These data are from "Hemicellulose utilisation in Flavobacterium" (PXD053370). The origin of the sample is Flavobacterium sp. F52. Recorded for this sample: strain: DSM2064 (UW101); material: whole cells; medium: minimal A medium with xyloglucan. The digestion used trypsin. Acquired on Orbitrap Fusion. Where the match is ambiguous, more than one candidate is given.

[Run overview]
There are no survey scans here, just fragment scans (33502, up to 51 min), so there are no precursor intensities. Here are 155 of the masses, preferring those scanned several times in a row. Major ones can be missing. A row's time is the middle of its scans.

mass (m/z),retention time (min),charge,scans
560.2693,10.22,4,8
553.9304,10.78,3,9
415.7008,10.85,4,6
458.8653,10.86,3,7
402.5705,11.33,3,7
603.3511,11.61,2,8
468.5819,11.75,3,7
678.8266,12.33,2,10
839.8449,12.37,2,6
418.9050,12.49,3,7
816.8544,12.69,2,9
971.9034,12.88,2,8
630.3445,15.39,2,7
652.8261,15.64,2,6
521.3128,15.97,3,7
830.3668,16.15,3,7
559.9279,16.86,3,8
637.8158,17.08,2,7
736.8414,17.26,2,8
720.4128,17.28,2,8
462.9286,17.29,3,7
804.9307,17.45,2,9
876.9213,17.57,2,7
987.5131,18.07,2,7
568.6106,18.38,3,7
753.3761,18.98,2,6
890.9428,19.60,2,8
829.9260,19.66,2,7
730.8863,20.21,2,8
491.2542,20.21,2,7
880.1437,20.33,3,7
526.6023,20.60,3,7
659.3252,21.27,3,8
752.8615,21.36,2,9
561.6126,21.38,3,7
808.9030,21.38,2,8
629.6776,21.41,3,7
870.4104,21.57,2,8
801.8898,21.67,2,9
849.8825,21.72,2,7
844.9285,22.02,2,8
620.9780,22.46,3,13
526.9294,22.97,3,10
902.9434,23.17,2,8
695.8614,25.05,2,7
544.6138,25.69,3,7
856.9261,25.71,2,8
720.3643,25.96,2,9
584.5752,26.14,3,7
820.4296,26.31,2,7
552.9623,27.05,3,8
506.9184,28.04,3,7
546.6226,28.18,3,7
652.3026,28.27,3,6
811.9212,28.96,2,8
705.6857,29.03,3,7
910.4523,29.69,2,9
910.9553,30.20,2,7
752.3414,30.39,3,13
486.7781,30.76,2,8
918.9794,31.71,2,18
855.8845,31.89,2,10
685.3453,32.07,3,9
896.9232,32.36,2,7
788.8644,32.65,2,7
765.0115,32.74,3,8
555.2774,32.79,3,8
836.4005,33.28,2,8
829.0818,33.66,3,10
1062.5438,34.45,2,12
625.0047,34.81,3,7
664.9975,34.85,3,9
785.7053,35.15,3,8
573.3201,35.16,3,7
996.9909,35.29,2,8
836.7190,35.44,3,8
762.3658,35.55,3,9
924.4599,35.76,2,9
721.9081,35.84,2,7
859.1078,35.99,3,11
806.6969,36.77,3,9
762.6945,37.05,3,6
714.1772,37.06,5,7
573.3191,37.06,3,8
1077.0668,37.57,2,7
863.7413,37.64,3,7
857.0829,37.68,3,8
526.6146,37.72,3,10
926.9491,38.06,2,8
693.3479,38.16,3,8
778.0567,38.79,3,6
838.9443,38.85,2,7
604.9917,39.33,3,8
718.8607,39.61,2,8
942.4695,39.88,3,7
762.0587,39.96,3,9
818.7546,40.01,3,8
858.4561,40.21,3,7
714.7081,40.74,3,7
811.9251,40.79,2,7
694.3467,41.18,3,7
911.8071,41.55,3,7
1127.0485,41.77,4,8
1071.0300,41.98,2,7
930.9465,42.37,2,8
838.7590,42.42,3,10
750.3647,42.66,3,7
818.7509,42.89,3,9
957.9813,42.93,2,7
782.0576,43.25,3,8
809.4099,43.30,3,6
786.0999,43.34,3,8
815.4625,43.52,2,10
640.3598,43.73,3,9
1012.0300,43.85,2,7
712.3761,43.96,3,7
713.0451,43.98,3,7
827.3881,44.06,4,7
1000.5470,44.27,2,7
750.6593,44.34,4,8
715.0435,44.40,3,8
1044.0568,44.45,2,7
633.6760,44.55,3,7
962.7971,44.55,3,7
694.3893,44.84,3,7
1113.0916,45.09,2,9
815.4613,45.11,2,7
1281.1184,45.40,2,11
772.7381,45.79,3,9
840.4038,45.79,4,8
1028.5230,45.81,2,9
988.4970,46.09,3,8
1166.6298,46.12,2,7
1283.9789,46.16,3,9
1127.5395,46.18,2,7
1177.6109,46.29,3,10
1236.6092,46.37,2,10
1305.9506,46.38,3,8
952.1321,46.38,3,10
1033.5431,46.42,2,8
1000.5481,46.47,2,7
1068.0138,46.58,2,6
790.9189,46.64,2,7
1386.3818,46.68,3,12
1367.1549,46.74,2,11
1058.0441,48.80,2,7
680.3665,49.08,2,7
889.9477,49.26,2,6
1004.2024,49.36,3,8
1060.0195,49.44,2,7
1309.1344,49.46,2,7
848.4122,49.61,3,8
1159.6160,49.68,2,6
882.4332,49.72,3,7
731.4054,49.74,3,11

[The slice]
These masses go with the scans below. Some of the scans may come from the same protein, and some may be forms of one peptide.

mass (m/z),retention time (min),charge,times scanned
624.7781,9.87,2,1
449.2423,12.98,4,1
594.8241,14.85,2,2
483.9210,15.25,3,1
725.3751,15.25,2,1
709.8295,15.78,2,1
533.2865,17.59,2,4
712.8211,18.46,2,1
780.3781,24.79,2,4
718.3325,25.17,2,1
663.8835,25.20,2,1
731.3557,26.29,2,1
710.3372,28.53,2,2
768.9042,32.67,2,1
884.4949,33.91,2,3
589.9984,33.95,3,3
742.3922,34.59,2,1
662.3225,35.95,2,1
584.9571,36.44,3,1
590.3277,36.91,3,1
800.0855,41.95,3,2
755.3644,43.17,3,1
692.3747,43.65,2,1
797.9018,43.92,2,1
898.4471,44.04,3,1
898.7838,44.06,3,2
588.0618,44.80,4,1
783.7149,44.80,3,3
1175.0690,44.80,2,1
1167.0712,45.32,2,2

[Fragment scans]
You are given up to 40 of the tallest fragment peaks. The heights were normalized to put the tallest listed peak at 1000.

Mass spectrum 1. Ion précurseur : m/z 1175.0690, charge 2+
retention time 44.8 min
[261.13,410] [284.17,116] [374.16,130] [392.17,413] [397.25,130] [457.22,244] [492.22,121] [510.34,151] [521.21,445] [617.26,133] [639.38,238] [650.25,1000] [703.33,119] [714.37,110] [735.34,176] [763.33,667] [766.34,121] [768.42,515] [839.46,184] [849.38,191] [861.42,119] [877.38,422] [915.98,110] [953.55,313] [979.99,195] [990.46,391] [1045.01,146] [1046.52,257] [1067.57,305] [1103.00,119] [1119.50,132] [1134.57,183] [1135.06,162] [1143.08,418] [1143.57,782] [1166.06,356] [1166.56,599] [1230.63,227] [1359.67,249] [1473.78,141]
Fragment annotation: 284.17 y2, 397.25 y3, 639.38 y5, 768.42 y6, 839.46 y7, 1067.57 y9, 1230.63 y10, 1359.67 y11, 1045.01 y17^2+, 261.13 b2, 392.17 b3, 521.21 b4, 650.25 b5, 763.33 b6, 877.38 b7, 990.46 b8, 1119.50 b9, 735.34 a6, 849.38 a7, 1166.06 prec-18^2+, 1166.56 prec-17^2+
ID: M(ox)IMEELNIEYDLAEELLHK
Chance of being right: 0.99

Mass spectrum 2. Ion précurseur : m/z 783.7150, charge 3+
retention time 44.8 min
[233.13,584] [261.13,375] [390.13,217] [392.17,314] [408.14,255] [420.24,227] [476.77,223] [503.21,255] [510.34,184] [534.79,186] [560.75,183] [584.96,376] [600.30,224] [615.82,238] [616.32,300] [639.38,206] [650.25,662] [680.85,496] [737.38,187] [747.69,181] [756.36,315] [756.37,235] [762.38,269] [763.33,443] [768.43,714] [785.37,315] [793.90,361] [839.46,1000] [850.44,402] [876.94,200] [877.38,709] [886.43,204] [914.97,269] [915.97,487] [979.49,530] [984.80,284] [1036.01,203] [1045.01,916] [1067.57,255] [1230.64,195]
Same neutral mass as scan 1, in a different charge state and at about the same time. Recurring here: that scan's b6, b7, y5, y6, y7, y9, y10 and y17^2+.
Fragment annotation: 510.34 y4, 639.38 y5, 768.43 y6, 839.46 y7, 420.24 y7^2+, 476.77 y8^2+, 1067.57 y9, 1230.64 y10, 615.82 y10^2+, 793.90 y13^2+, 850.44 y14^2+, 914.97 y15^2+, 979.49 y16^2+, 1045.01 y17^2+, 261.13 b2, 392.17 b3, 650.25 b5, 763.33 b6, 877.38 b7, 1036.01 y17-18^2+, 233.13 a2, 762.38 prec-64^3+, 390.13 int MEE, 408.14 int EYD, 503.21 int IMEE, 616.32 y10^2+ iso1
ID: M(ox)IMEELNIEYDLAEELLHK
Chance of being right: 0.99

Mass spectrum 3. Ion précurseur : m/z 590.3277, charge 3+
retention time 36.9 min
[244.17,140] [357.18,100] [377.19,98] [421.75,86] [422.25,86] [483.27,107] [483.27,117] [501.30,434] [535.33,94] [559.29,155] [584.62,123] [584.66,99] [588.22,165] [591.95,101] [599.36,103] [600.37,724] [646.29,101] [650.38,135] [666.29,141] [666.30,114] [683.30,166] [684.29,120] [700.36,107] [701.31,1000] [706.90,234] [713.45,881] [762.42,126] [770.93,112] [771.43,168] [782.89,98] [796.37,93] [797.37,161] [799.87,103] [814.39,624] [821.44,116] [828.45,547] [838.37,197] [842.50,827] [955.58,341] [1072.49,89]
Fragment annotation: 501.30 y4, 600.37 y5, 713.45 y6, 842.50 y7, 421.75 y7^2+, 955.58 y8, 599.36 y10^2+, 706.90 y12^2+, 770.93 y13^2+, 828.45 y14^2+, 357.18 b3, 701.31 b6, 814.39 b7, 762.42 y13-17^2+, 683.30 b6-18, 796.37 b7-18, 797.37 b7-17, 584.66 prec-17^3+, 422.25 y7^2+ iso1, 771.43 y13^2+ iso1
ID: LN(deam)QNTEIIELVEKPK
Chance of being right: 0.90
Competing matches: LNQ(deam)NTEIIELVEKPK, probability 0.10
The peaks do not settle the modification site.

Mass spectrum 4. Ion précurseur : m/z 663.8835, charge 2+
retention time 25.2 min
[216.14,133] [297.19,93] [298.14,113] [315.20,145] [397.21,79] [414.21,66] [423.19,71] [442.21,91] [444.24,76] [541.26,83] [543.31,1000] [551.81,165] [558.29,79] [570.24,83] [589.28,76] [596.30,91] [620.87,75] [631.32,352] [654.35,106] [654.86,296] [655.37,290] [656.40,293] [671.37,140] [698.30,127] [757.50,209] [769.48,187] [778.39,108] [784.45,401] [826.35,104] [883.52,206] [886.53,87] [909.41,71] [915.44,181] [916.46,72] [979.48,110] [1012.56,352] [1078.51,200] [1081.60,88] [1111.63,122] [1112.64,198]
Fragment annotation: 543.31 y5, 656.40 y6, 769.48 y7, 883.52 y8, 1012.56 y9, 1111.63 y10, 216.14 b2, 315.20 b3, 444.24 b4, 558.29 b5, 671.37 b6, 784.45 b7, 297.19 b3-18, 541.26 b5-17, 654.35 b6-17, 655.37 prec-17^2+, 397.21 int PAEV
ID: SKVENLIPAEVK
Chance of being right: 0.99
Likely interfering peptide: HLYHFPVMER/2 at m/z 664.83, with 414.21 b3, 631.32 y5, 778.39 y6, 915.44 y7, 1078.51 y8

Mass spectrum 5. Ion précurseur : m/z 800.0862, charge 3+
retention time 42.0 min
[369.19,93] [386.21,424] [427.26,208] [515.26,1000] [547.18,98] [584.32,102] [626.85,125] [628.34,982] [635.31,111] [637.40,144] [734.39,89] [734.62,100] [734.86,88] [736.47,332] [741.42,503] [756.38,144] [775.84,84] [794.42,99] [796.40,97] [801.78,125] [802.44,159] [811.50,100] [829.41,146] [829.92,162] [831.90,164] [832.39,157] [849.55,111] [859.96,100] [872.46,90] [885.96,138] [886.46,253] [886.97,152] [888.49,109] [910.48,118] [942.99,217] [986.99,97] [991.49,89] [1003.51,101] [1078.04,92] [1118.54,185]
Fragment annotation: 386.21 y3, 515.26 y4, 628.34 y5, 741.42 y6, 888.49 y7, 1003.51 y8, 1118.54 y9, 831.90 y14^2+, 427.26 b4, 637.40 b6, 736.47 b7, 849.55 b8, 829.41 b15^2+, 885.96 b16^2+, 369.19 y3-17, 794.42 prec-17^3+, 829.92 b15^2+ iso1, 886.46 b16^2+ iso1
ID: ANKLPLVIDC(cam)GVDDFLIEPNR
Chance of being right: 0.99

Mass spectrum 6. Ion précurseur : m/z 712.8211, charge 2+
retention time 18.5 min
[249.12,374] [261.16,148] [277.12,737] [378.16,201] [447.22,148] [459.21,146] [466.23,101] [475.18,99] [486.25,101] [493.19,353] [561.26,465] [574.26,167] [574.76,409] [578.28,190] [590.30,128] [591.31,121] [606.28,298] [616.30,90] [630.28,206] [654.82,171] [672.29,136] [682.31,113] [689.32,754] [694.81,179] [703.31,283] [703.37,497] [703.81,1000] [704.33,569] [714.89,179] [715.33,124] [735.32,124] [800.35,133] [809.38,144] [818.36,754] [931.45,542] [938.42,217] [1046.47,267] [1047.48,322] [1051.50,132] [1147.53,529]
Fragment annotation: 261.16 y2, 447.22 y4, 561.26 y5, 689.32 y6, 818.36 y7, 931.45 y8, 466.23 y8^2+, 1046.47 y9, 1147.53 y10, 574.26 y10^2+, 277.12 b2, 378.16 b3, 493.19 b4, 606.28 b5, 735.32 b6, 672.29 y6-17, 800.35 y7-18, 630.28 y11-17^2+, 475.18 b4-18, 249.12 a2, 578.28 a5, 703.31 prec-18^2+, 703.81 prec-17^2+, 459.21 int ETDL, 574.76 y10^2+ iso1, 1047.48 y9 iso1
ID: FETDLEQNDANK at M+1
Chance of being right: 0.90

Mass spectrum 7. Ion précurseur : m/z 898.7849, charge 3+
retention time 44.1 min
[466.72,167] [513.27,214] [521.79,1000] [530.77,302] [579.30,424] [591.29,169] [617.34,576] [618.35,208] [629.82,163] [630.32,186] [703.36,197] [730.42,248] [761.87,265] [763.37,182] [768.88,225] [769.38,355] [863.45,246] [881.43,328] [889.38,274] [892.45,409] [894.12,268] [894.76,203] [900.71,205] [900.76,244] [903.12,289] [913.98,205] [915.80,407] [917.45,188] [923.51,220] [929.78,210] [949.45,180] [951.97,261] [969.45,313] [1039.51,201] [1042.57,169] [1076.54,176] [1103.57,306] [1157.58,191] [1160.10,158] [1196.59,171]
Fragment annotation: 617.34 y6, 730.42 y7, 1042.57 y10, 521.79 y10^2+, 1157.58 y11, 579.30 y11^2+, 629.82 y12^2+, 703.36 y13^2+, 591.29 b5, 513.27 y5-17, 630.32 b6-18, 892.45 prec-18^3+
ID: FMLQAGANNLLDFTDPSQISNLAGR at M+1
Chance of being right: 0.90

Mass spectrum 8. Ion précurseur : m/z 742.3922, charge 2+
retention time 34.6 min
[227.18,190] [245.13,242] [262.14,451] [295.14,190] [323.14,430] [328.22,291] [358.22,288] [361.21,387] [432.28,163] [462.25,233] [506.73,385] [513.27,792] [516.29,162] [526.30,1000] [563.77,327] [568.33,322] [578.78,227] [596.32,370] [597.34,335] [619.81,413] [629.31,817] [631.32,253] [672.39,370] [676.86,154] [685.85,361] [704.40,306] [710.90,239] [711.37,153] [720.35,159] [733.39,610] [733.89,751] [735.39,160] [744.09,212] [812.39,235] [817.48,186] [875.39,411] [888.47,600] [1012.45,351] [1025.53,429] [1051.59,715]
Fragment annotation: 262.14 y2, 361.21 y3, 462.25 y4, 672.39 y6, 888.47 y8, 1025.53 y9, 513.27 y9^2+, 578.78 y10^2+, 629.31 y11^2+, 685.85 y12^2+, 227.18 b2, 328.22 b3, 596.32 b5, 812.39 b7, 676.86 y12-18^2+, 568.33 a5, 733.39 prec-18^2+, 733.89 prec-17^2+
ID: LLTMHSEPLTVDK
Chance of being right: 0.99

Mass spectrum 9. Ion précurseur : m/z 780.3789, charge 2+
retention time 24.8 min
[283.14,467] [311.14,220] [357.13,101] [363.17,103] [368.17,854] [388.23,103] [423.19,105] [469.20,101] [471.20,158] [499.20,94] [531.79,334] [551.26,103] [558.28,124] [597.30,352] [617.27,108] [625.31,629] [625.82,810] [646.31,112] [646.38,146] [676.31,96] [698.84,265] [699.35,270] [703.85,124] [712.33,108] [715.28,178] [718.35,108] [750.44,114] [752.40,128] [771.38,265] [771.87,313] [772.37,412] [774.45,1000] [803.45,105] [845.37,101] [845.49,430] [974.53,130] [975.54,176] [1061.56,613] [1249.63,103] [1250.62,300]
Fragment annotation: 646.38 y5, 774.45 y7, 845.49 y8, 974.53 y9, 1061.56 y10, 1249.63 y12, 625.31 y12^2+, 698.84 y13^2+, 311.14 b2, 368.17 b3, 499.20 b4, 715.28 b6, 283.14 a2, 471.20 a4, 771.38 prec-18^2+, 771.87 prec-17^2+, 699.35 y13^2+ iso1, 772.37 prec-17^2+ iso1
ID: YFGMSEAGAETIRK
Chance of being right: 0.99

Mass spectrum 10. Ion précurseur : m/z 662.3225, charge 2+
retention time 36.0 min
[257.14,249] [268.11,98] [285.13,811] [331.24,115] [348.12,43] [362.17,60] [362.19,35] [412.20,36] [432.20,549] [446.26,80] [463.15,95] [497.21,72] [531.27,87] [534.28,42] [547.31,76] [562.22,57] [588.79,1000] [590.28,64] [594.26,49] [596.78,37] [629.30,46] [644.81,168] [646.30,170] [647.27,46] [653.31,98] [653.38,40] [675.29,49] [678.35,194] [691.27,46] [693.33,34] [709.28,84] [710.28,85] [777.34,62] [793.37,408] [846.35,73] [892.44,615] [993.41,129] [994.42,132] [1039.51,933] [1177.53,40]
Fragment annotation: 331.24 y3, 446.26 y4, 547.31 y5, 678.35 y6, 793.37 y7, 892.44 y8, 1039.51 y9, 588.79 y10^2+, 285.13 b2, 432.20 b3, 531.27 b4, 646.30 b5, 777.34 b6, 993.41 b8, 497.21 b8^2+, 1177.53 b10, 257.14 a2, 653.31 prec-18^2+, 348.12 int DMT, 463.15 int DMTD, 994.42 b8 iso1
ID: FHFVDMTDLAK
Chance of being right: 0.99

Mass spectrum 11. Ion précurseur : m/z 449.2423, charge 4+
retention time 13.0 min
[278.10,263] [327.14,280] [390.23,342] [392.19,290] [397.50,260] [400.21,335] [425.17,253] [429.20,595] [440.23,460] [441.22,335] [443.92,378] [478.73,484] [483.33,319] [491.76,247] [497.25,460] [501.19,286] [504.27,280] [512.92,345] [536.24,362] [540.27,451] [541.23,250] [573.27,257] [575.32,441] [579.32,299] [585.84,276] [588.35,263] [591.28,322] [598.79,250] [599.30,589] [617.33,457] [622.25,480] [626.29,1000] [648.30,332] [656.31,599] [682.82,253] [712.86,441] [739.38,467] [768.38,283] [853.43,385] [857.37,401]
Fragment annotation: 440.23 y3, 497.25 y4, 626.29 y5, 739.38 y6, 853.43 y7, 599.30 y10^2+, 656.31 y11^2+, 712.86 y12^2+, 483.33 b4, 390.23 b10^3+, 768.38 y13-17^2+
ID: KIQINTDKNIEGHQR
Chance of being right: 0.99

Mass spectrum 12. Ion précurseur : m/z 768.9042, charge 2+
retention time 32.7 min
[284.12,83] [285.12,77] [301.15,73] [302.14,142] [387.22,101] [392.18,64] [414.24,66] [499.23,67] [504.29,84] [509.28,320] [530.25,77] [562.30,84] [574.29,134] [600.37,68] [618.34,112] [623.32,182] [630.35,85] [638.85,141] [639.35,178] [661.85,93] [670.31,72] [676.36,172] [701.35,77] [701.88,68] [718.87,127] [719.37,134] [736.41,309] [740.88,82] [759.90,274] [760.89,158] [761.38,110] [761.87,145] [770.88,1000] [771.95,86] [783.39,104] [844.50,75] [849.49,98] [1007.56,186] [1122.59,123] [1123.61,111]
Fragment annotation: 509.28 y4, 623.32 y5, 736.41 y6, 849.49 y7, 1007.56 y9, 504.29 y9^2+, 1122.59 y10, 618.34 y11^2+, 719.37 y13^2+, 302.14 b3, 530.25 b5, 284.12 b3-18, 670.31 b7-18, 783.39 b8-18, 759.90 prec-18^2+
ID: VSDLDGTLLNPQHK
Chance of being right: 0.99

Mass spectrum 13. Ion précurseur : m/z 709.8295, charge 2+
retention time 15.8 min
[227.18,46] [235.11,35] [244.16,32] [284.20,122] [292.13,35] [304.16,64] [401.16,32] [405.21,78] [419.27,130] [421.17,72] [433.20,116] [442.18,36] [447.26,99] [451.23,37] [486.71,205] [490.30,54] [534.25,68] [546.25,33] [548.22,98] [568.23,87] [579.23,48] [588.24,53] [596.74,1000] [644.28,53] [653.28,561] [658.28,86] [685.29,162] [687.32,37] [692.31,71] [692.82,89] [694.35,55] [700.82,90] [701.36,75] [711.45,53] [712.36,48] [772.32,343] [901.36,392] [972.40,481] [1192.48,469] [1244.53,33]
Fragment annotation: 304.16 y2, 433.20 y3, 548.22 y4, 685.29 y5, 772.32 y6, 901.36 y7, 972.40 y8, 486.71 y8^2+, 568.23 y9^2+, 1192.48 y10, 596.74 y10^2+, 653.28 y11^2+, 227.18 b2, 284.20 b3, 447.26 b4, 1244.53 b11, 442.18 y7-18^2+, 588.24 y10-17^2+, 644.28 y11-18^2+, 419.27 a4, 700.82 prec-18^2+, 405.21 int IGYA, 421.17 int GYAE
ID: LIGYAESHDEER
Chance of being right: 0.99

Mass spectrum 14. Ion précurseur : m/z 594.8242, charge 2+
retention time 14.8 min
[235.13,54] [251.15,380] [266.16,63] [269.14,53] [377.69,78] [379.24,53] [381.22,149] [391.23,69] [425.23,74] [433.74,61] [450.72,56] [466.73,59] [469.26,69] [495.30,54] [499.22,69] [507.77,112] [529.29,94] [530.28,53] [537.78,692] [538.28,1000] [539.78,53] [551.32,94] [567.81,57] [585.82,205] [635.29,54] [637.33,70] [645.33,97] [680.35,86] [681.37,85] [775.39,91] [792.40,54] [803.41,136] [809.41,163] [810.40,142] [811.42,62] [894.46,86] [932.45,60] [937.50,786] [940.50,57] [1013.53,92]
Fragment annotation: no ion series assigned
ID: none found

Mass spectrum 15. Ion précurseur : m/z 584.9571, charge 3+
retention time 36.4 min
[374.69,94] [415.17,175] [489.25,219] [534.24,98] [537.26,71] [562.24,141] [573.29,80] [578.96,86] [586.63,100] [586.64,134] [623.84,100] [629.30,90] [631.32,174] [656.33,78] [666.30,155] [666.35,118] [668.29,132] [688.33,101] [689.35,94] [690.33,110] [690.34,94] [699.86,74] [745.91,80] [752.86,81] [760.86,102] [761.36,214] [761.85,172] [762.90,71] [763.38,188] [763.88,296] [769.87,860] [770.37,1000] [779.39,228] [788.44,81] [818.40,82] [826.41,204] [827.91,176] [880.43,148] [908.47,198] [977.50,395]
Fragment annotation: 537.26 y4, 666.30 y5, 779.39 y6, 880.43 y7, 977.50 y8, 489.25 y8^2+, 631.32 y10^2+, 688.33 y11^2+, 769.87 y12^2+, 826.41 y13^2+, 629.30 b5, 760.86 y12-18^2+, 761.36 y12-17^2+, 578.96 prec-18^3+, 415.17 int YNH, 562.24 int YNHF, 770.37 y12^2+ iso1
ID: TLYNHFPTLENFEK
Chance of being right: 0.99

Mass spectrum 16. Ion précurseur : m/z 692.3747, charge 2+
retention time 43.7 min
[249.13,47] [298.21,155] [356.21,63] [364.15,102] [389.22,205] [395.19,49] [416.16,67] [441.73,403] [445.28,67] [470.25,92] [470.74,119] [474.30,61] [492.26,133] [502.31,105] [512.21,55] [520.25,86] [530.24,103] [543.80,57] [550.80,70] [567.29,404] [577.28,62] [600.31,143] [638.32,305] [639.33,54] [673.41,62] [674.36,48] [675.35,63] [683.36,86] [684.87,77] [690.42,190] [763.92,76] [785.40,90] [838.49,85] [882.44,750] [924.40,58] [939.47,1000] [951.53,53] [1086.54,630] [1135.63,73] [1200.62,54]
Fragment annotation: 567.29 y5, 638.32 y6, 785.40 y7, 882.44 y8, 441.73 y8^2+, 939.47 y9, 470.25 y9^2+, 1086.54 y10, 600.31 y11^2+, 298.21 b3, 445.28 b4, 502.31 b5, 492.26 y4-18, 683.36 prec-18^2+, 520.25 int PFAGF
ID: ALLFGPFAGFSTR
Chance of being right: 0.99

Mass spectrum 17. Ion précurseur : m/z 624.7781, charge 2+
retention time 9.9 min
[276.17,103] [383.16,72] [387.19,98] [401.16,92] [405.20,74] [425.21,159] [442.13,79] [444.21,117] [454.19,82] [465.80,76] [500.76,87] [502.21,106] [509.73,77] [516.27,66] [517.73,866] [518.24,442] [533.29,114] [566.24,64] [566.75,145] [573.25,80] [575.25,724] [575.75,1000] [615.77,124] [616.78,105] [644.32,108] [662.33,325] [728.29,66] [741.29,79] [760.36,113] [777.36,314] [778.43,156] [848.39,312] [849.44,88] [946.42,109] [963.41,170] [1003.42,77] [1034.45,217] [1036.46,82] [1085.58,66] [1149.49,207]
Fragment annotation: 405.20 y3, 533.29 y4, 662.33 y5, 777.36 y6, 848.39 y7, 963.41 y8, 1034.45 y9, 517.73 y9^2+, 1149.49 y10, 575.25 y10^2+, 401.16 b4, 387.19 y3-18, 516.27 y4-17, 644.32 y5-18, 566.24 y10-18^2+, 383.16 b4-18, 454.19 b5-18, 615.77 prec-18^2+, 444.21 int ADEK, 502.21 int DEKE, 575.75 y10^2+ iso1
ID: VDADADEKEEK
Chance of being right: 0.90

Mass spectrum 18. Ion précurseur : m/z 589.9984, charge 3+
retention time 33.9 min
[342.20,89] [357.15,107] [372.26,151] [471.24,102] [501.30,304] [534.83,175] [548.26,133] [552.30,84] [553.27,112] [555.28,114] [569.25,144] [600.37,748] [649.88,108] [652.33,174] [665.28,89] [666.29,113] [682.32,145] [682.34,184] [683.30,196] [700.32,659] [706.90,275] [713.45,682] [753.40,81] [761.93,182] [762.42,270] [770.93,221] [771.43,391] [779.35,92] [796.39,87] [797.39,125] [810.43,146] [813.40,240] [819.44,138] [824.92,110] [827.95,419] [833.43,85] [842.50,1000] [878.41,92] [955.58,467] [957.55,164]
Compared with scan 3, this peptide measures about 0.99 Da lighter. Recurring here: scan 3's y4, y5, y6, y7, y8, y12^2+ and y13^2+. Moved by the same mass, divided by the ion's charge: that scan's b6 to 700.32, b7 to 813.40, y14^2+ to 827.95.
Fragment annotation: 372.26 y3, 501.30 y4, 600.37 y5, 713.45 y6, 842.50 y7, 955.58 y8, 534.83 y9^2+, 649.88 y11^2+, 706.90 y12^2+, 770.93 y13^2+, 827.95 y14^2+, 700.32 b6, 813.40 b7, 761.93 y13-18^2+, 762.42 y13-17^2+, 819.44 y14-17^2+, 553.27 b5-18, 683.30 b6-17, 796.39 b7-17, 342.20 int ELV, 357.15 int NQN, 471.24 int ELVE, 771.43 y13^2+ iso1
ID: LNQNTEIIELVEKPK
Chance of being right: 0.99

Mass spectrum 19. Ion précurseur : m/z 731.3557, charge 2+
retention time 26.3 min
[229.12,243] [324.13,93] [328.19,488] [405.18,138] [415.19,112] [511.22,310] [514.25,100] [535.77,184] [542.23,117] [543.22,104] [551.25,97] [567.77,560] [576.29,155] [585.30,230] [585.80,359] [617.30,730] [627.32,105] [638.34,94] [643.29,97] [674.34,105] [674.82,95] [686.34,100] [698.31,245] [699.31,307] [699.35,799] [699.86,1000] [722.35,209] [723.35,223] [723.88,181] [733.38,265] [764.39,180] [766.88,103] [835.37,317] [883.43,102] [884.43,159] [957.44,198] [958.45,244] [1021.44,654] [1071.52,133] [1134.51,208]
Fragment annotation: 551.25 y4, 698.31 y5, 835.37 y6, 1021.44 y8, 511.22 y8^2+, 1134.51 y9, 567.77 y9^2+, 617.30 y10^2+, 229.12 b2, 328.19 b3, 764.39 b7, 405.18 y3-17, 957.44 y8-64, 535.77 y9-64^2+, 585.30 y10-64^2+, 699.35 prec-64^2+, 722.35 prec-18^2+, 324.13 int GEH, 542.23 int HFEQ, 543.22 int EHFE, 699.86 prec-64^2+ iso1
ID: DIVLGEHFEQM(ox)K
Chance of being right: 0.99

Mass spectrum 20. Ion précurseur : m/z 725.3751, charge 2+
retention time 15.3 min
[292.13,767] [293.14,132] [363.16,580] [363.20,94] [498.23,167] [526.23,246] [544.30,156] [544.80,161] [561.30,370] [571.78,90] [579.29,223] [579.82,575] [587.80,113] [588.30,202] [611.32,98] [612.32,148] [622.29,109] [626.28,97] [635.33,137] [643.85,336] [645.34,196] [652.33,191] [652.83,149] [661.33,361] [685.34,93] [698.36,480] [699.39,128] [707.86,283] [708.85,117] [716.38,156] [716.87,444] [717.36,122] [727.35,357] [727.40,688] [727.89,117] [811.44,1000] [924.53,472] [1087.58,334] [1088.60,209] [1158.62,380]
Fragment annotation: 561.30 y4, 698.36 y5, 811.44 y6, 924.53 y7, 1087.58 y8, 544.30 y8^2+, 1158.62 y9, 579.82 y9^2+, 643.85 y10^2+, 292.13 b2, 363.16 b3, 526.23 b4, 587.80 b9^2+, 652.33 b10^2+, 635.33 y10-17^2+, 622.29 b5-17, 579.29 b9-17^2+, 498.23 a4, 716.38 prec-18^2+, 716.87 prec-17^2+, 544.80 y8^2+ iso1
ID: YQAYIIHREEK
Chance of being right: 0.99

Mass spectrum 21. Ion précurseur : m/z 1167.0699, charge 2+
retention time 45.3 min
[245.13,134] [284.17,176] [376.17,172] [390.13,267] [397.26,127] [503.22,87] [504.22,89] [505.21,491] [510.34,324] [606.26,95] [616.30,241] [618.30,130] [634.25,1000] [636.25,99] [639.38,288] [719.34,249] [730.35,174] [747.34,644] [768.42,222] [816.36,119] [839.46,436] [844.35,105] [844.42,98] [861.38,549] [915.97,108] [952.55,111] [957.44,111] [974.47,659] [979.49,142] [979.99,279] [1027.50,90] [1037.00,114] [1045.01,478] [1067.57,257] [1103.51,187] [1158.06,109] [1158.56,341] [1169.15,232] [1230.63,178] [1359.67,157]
Against scan 2, this peptide measures about 16.00 Da lighter. Recurring here: that scan's y4, y5, y6, y7, y9, y10, y16^2+ and y17^2+. Moved by the same mass: scan 2's b2 to 245.13, b3 to 376.17, b5 to 634.25, b6 to 747.34, b7 to 861.38.
Fragment annotation: 284.17 y2, 397.26 y3, 510.34 y4, 639.38 y5, 768.42 y6, 839.46 y7, 952.55 y8, 1067.57 y9, 1230.63 y10, 1359.67 y11, 979.49 y16^2+, 1045.01 y17^2+, 245.13 b2, 376.17 b3, 505.21 b4, 634.25 b5, 747.34 b6, 861.38 b7, 974.47 b8, 1103.51 b9, 844.35 b7-17, 957.44 b8-17, 606.26 a5, 719.34 a6, 1158.06 prec-18^2+, 1158.56 prec-17^2+, 390.13 int MEE, 503.22 int IMEE, 979.99 y16^2+ iso1
ID: MIMEELNIEYDLAEELLHK
Chance of being right: 0.99

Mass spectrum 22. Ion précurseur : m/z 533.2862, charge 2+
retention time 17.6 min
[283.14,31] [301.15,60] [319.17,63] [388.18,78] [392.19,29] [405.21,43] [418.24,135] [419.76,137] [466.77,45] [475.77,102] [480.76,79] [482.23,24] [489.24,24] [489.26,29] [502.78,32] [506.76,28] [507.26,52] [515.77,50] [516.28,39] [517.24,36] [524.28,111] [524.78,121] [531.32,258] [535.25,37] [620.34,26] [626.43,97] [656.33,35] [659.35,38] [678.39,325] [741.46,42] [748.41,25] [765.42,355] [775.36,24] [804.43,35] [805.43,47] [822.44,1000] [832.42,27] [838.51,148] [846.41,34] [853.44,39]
Fragment annotation: 319.17 y3, 418.24 y4, 531.32 y5, 678.39 y6, 765.42 y7, 822.44 y8, 475.77 y9^2+, 301.15 b3, 388.18 b4, 535.25 b5, 804.43 y8-18, 466.77 y9-18^2+, 283.14 b3-18, 517.24 b5-18, 507.26 a5, 524.28 prec-18^2+, 405.21 int GSFI, 524.78 prec-18^2+ iso1
ID: DKGSFIVSGR
Chance of being right: 0.99

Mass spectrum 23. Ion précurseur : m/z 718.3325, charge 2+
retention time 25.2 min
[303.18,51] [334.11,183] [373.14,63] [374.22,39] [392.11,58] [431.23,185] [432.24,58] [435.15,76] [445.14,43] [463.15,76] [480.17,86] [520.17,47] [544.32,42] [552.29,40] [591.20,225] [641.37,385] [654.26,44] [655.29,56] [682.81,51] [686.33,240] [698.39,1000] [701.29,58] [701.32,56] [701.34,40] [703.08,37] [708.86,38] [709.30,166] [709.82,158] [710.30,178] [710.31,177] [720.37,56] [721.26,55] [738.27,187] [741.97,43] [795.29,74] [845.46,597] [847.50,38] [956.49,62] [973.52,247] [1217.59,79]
Fragment annotation: 303.18 y2, 374.22 y3, 431.23 y4, 544.32 y5, 641.37 y6, 698.39 y7, 845.46 y8, 973.52 y9, 1217.59 y11, 682.81 y12^2+, 334.11 b3, 463.15 b4, 591.20 b5, 738.27 b6, 795.29 b7, 956.49 y9-17, 445.14 b4-18, 435.15 a4, 686.33 prec-64^2+, 709.82 prec-17^2+, 373.14 int DEQ, 392.11 int M(ox)DE, 520.17 int M(ox)DEQ, 710.31 prec-17^2+ iso1
ID: AM(ox)DEQFGPLGAQR
Chance of being right: 0.99

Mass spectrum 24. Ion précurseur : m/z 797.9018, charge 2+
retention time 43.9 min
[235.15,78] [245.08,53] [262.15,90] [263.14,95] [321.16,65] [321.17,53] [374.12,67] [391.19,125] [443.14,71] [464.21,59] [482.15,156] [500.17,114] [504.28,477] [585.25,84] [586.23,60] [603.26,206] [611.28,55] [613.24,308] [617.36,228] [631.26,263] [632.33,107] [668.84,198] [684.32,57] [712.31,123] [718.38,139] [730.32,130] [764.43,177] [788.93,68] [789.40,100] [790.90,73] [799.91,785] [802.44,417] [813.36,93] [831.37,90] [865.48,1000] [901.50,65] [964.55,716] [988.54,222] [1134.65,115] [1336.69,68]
Fragment annotation: 262.15 y2, 391.19 y3, 504.28 y4, 617.36 y5, 764.43 y6, 865.48 y7, 964.55 y8, 1134.65 y10, 245.08 b2, 374.12 b3, 631.26 b6, 730.32 b7, 831.37 b8, 443.14 b4-18, 500.17 b5-18, 613.24 b6-18, 712.31 b7-18, 813.36 b8-18, 603.26 a6
ID: EDESGLVTFILESR
Chance of being right: 0.99

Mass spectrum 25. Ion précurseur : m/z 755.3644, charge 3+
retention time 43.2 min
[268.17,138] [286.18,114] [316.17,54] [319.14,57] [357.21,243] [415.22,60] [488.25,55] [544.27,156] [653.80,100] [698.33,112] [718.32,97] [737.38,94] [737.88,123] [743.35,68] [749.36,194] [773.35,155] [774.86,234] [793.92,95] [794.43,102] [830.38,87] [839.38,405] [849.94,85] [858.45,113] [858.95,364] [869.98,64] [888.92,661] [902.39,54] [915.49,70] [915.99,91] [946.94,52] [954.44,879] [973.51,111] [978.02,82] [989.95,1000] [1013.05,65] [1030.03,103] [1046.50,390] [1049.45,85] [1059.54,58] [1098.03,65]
Fragment annotation: 544.27 y4, 773.35 y6, 902.39 y7, 1049.45 y8, 653.80 y10^2+, 718.32 y11^2+, 774.86 y12^2+, 839.38 y13^2+, 888.92 y14^2+, 954.44 y15^2+, 989.95 y16^2+, 1046.50 y17^2+, 286.18 b3, 357.21 b4, 488.25 b5, 830.38 y13-18^2+, 268.17 b3-18, 749.36 prec-18^3+, 316.17 int LAM
ID: ATLAMVELEKEFENDFYSK
Chance of being right: 0.99

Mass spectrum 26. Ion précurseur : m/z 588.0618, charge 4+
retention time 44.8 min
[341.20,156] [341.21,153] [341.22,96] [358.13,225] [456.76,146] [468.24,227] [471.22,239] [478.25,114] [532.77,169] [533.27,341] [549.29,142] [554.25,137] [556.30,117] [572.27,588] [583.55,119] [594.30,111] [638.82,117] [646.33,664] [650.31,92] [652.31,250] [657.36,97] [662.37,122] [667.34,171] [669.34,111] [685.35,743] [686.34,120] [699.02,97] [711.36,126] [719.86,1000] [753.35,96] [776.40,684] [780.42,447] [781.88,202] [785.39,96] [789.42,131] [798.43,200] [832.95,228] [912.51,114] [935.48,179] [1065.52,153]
Fragment annotation: 478.25 y4, 549.29 y5, 662.37 y6, 935.48 y8, 468.24 y8^2+, 532.77 y9^2+, 646.33 y11^2+, 719.86 y12^2+, 776.40 y13^2+, 832.95 y14^2+, 572.27 b5, 685.35 b6, 798.43 b7, 554.25 b5-18, 667.34 b6-18, 780.42 b7-18, 657.36 a6, 358.13 int NQD
ID: TINQDLLIFNIESWLAHHGK
Chance of being right: 0.99

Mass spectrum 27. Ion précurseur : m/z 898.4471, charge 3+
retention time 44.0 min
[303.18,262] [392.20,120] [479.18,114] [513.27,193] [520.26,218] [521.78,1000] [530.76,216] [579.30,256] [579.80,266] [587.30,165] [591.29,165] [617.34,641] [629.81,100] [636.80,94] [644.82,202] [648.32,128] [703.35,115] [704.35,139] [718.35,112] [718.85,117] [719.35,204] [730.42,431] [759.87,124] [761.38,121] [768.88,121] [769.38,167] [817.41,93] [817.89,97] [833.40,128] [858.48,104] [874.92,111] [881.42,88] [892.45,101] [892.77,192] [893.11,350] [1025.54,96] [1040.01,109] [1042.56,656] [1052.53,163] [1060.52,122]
Fragment annotation: 303.18 y3, 617.34 y6, 730.42 y7, 858.48 y8, 1042.56 y10, 521.78 y10^2+, 579.30 y11^2+, 629.81 y12^2+, 703.35 y13^2+, 817.41 y15^2+, 392.20 b3, 520.26 b4, 591.29 b5, 648.32 b6, 719.35 b7, 833.40 b8, 1060.52 b10, 513.27 y5-17, 1025.54 y10-17, 892.45 prec-18^3+, 892.77 prec-17^3+, 479.18 int DFTD, 579.80 y11^2+ iso1, 893.11 prec-17^3+ iso1
ID: FMLQAGANNLLDFTDPSQISNLAGR
Chance of being right: 0.99

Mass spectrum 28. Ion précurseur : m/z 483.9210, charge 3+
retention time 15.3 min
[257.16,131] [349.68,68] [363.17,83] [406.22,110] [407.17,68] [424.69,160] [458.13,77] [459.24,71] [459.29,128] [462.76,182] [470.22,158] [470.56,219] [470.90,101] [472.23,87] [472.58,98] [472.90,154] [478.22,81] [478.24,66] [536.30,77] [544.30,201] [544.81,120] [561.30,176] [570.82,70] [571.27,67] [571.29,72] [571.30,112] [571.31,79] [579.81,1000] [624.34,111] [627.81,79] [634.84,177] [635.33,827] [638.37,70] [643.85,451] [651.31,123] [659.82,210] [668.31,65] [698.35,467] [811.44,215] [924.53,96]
The same neutral mass as scan 20, in a different charge state and at about the same time. Shared peaks include that scan's b3, y4, y5, y6, y7, y8^2+, y9^2+ and y10^2+.
Fragment annotation: 561.30 y4, 698.35 y5, 349.68 y5^2+, 811.44 y6, 406.22 y6^2+, 924.53 y7, 462.76 y7^2+, 544.30 y8^2+, 579.81 y9^2+, 643.85 y10^2+, 363.17 b3, 570.82 y9-18^2+, 571.30 y9-17^2+, 634.84 y10-18^2+, 635.33 y10-17^2+, 478.24 prec-17^3+, 536.30 int IHRE
ID: YQAYIIHREEK
Chance of being right: 0.99

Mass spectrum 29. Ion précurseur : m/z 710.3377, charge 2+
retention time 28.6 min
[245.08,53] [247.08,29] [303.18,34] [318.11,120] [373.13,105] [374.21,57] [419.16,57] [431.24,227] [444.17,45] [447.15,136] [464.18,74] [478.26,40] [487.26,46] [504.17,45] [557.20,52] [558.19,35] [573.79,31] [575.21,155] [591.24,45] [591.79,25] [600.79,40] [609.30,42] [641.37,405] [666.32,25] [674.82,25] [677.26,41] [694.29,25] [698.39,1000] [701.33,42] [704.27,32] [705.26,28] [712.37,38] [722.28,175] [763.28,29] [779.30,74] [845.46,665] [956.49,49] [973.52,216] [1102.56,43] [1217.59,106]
Against scan 23, this peptide measures about 15.99 Da lighter. Recurring here: that scan's y2, y3, y4, y6, y7, y8, y9 and y11. Shifted by that mass: that scan's b3 to 318.11, b4 to 447.15, b5 to 575.21, b6 to 722.28, b7 to 779.30.
Fragment annotation: 303.18 y2, 374.21 y3, 431.24 y4, 641.37 y6, 698.39 y7, 845.46 y8, 973.52 y9, 487.26 y9^2+, 1102.56 y10, 1217.59 y11, 609.30 y11^2+, 674.82 y12^2+, 318.11 b3, 447.15 b4, 575.21 b5, 722.28 b6, 779.30 b7, 956.49 y9-17, 600.79 y11-17^2+, 557.20 b5-18, 558.19 b5-17, 704.27 b6-18, 705.26 b6-17, 419.16 a4, 694.29 a6, 701.33 prec-18^2+, 245.08 int DE, 373.13 int DEQ, 504.17 int MDEQ
ID: AMDEQFGPLGAQR
Chance of being right: 0.99

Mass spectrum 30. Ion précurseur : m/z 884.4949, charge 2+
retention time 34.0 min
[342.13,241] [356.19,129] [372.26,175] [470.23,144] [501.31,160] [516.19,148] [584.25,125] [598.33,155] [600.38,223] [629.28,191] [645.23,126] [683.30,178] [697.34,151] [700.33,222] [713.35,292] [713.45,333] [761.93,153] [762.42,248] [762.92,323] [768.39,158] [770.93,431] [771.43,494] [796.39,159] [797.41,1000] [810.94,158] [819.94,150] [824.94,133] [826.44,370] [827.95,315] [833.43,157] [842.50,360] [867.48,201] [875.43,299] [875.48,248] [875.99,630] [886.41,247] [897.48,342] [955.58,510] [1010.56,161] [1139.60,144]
The same neutral mass as scan 18, at another charge and at about the same time. Shared peaks include scan 18's y3, y4, y5, y6, y7, y8, y13^2+ and y14^2+.
Fragment annotation: 372.26 y3, 501.31 y4, 600.38 y5, 713.45 y6, 842.50 y7, 955.58 y8, 770.93 y13^2+, 827.95 y14^2+, 356.19 b3, 470.23 b4, 700.33 b6, 762.92 b13^2+, 761.93 y13-18^2+, 762.42 y13-17^2+, 683.30 b6-17, 796.39 b7-17, 875.48 prec-18^2+, 875.99 prec-17^2+, 771.43 y13^2+ iso1
ID: LNQNTEIIELVEKPK
Chance of being right: 0.99

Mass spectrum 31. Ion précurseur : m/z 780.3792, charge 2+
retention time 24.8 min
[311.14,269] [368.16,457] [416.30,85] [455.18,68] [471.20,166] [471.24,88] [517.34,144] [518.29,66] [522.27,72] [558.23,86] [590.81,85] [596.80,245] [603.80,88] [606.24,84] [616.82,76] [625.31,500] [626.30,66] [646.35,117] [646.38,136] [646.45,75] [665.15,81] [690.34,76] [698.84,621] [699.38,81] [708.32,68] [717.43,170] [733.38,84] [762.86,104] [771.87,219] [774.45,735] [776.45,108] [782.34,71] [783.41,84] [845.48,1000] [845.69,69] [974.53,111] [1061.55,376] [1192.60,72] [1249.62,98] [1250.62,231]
Same precursor as scan 9 and at about the same time. Shared peaks include scan 9's y5, y7, y8, y9, y10, y12, y12^2+ and y13^2+.
Fragment annotation: 416.30 y3, 517.34 y4, 646.38 y5, 717.43 y6, 774.45 y7, 845.48 y8, 974.53 y9, 1061.55 y10, 1192.60 y11, 596.80 y11^2+, 1249.62 y12, 625.31 y12^2+, 698.84 y13^2+, 311.14 b2, 368.16 b3, 522.27 y10-18^2+, 690.34 y13-17^2+, 771.87 prec-17^2+
ID: YFGMSEAGAETIRK
Chance of being right: 0.99

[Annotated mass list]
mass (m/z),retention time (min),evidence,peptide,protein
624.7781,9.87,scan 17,VDADADEKEEK,-
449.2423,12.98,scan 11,KIQINTDKNIEGHQR,-
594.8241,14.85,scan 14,unknown,-
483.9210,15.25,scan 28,YQAYIIHREEK,-
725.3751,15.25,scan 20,YQAYIIHREEK,-
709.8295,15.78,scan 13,LIGYAESHDEER,-
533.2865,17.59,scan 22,DKGSFIVSGR,-
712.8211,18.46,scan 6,FETDLEQNDANK at M+1,-
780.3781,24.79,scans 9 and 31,YFGMSEAGAETIRK,-
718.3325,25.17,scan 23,AM(ox)DEQFGPLGAQR,-
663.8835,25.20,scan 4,SKVENLIPAEVK,-
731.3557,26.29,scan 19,DIVLGEHFEQM(ox)K,-
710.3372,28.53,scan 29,AMDEQFGPLGAQR,-
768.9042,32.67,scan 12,VSDLDGTLLNPQHK,-
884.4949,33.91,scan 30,LNQNTEIIELVEKPK,-
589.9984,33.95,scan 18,LNQNTEIIELVEKPK,-
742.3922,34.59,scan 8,LLTMHSEPLTVDK,-
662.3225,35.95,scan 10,FHFVDMTDLAK,-
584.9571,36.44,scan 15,TLYNHFPTLENFEK,-
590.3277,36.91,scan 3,LN(deam)QNTEIIELVEKPK (site uncertain),-
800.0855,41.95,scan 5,ANKLPLVIDC(cam)GVDDFLIEPNR,-
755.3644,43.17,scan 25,ATLAMVELEKEFENDFYSK,-
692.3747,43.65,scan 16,ALLFGPFAGFSTR,mqo
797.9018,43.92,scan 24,EDESGLVTFILESR,-
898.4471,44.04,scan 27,FMLQAGANNLLDFTDPSQISNLAGR,-
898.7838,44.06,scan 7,FMLQAGANNLLDFTDPSQISNLAGR at M+1,-
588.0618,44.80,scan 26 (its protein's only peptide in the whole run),TINQDLLIFNIESWLAHHGK,metX (rests on one peptide)
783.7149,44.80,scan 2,M(ox)IMEELNIEYDLAEELLHK,-
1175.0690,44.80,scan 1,M(ox)IMEELNIEYDLAEELLHK,-
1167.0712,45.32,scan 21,MIMEELNIEYDLAEELLHK,-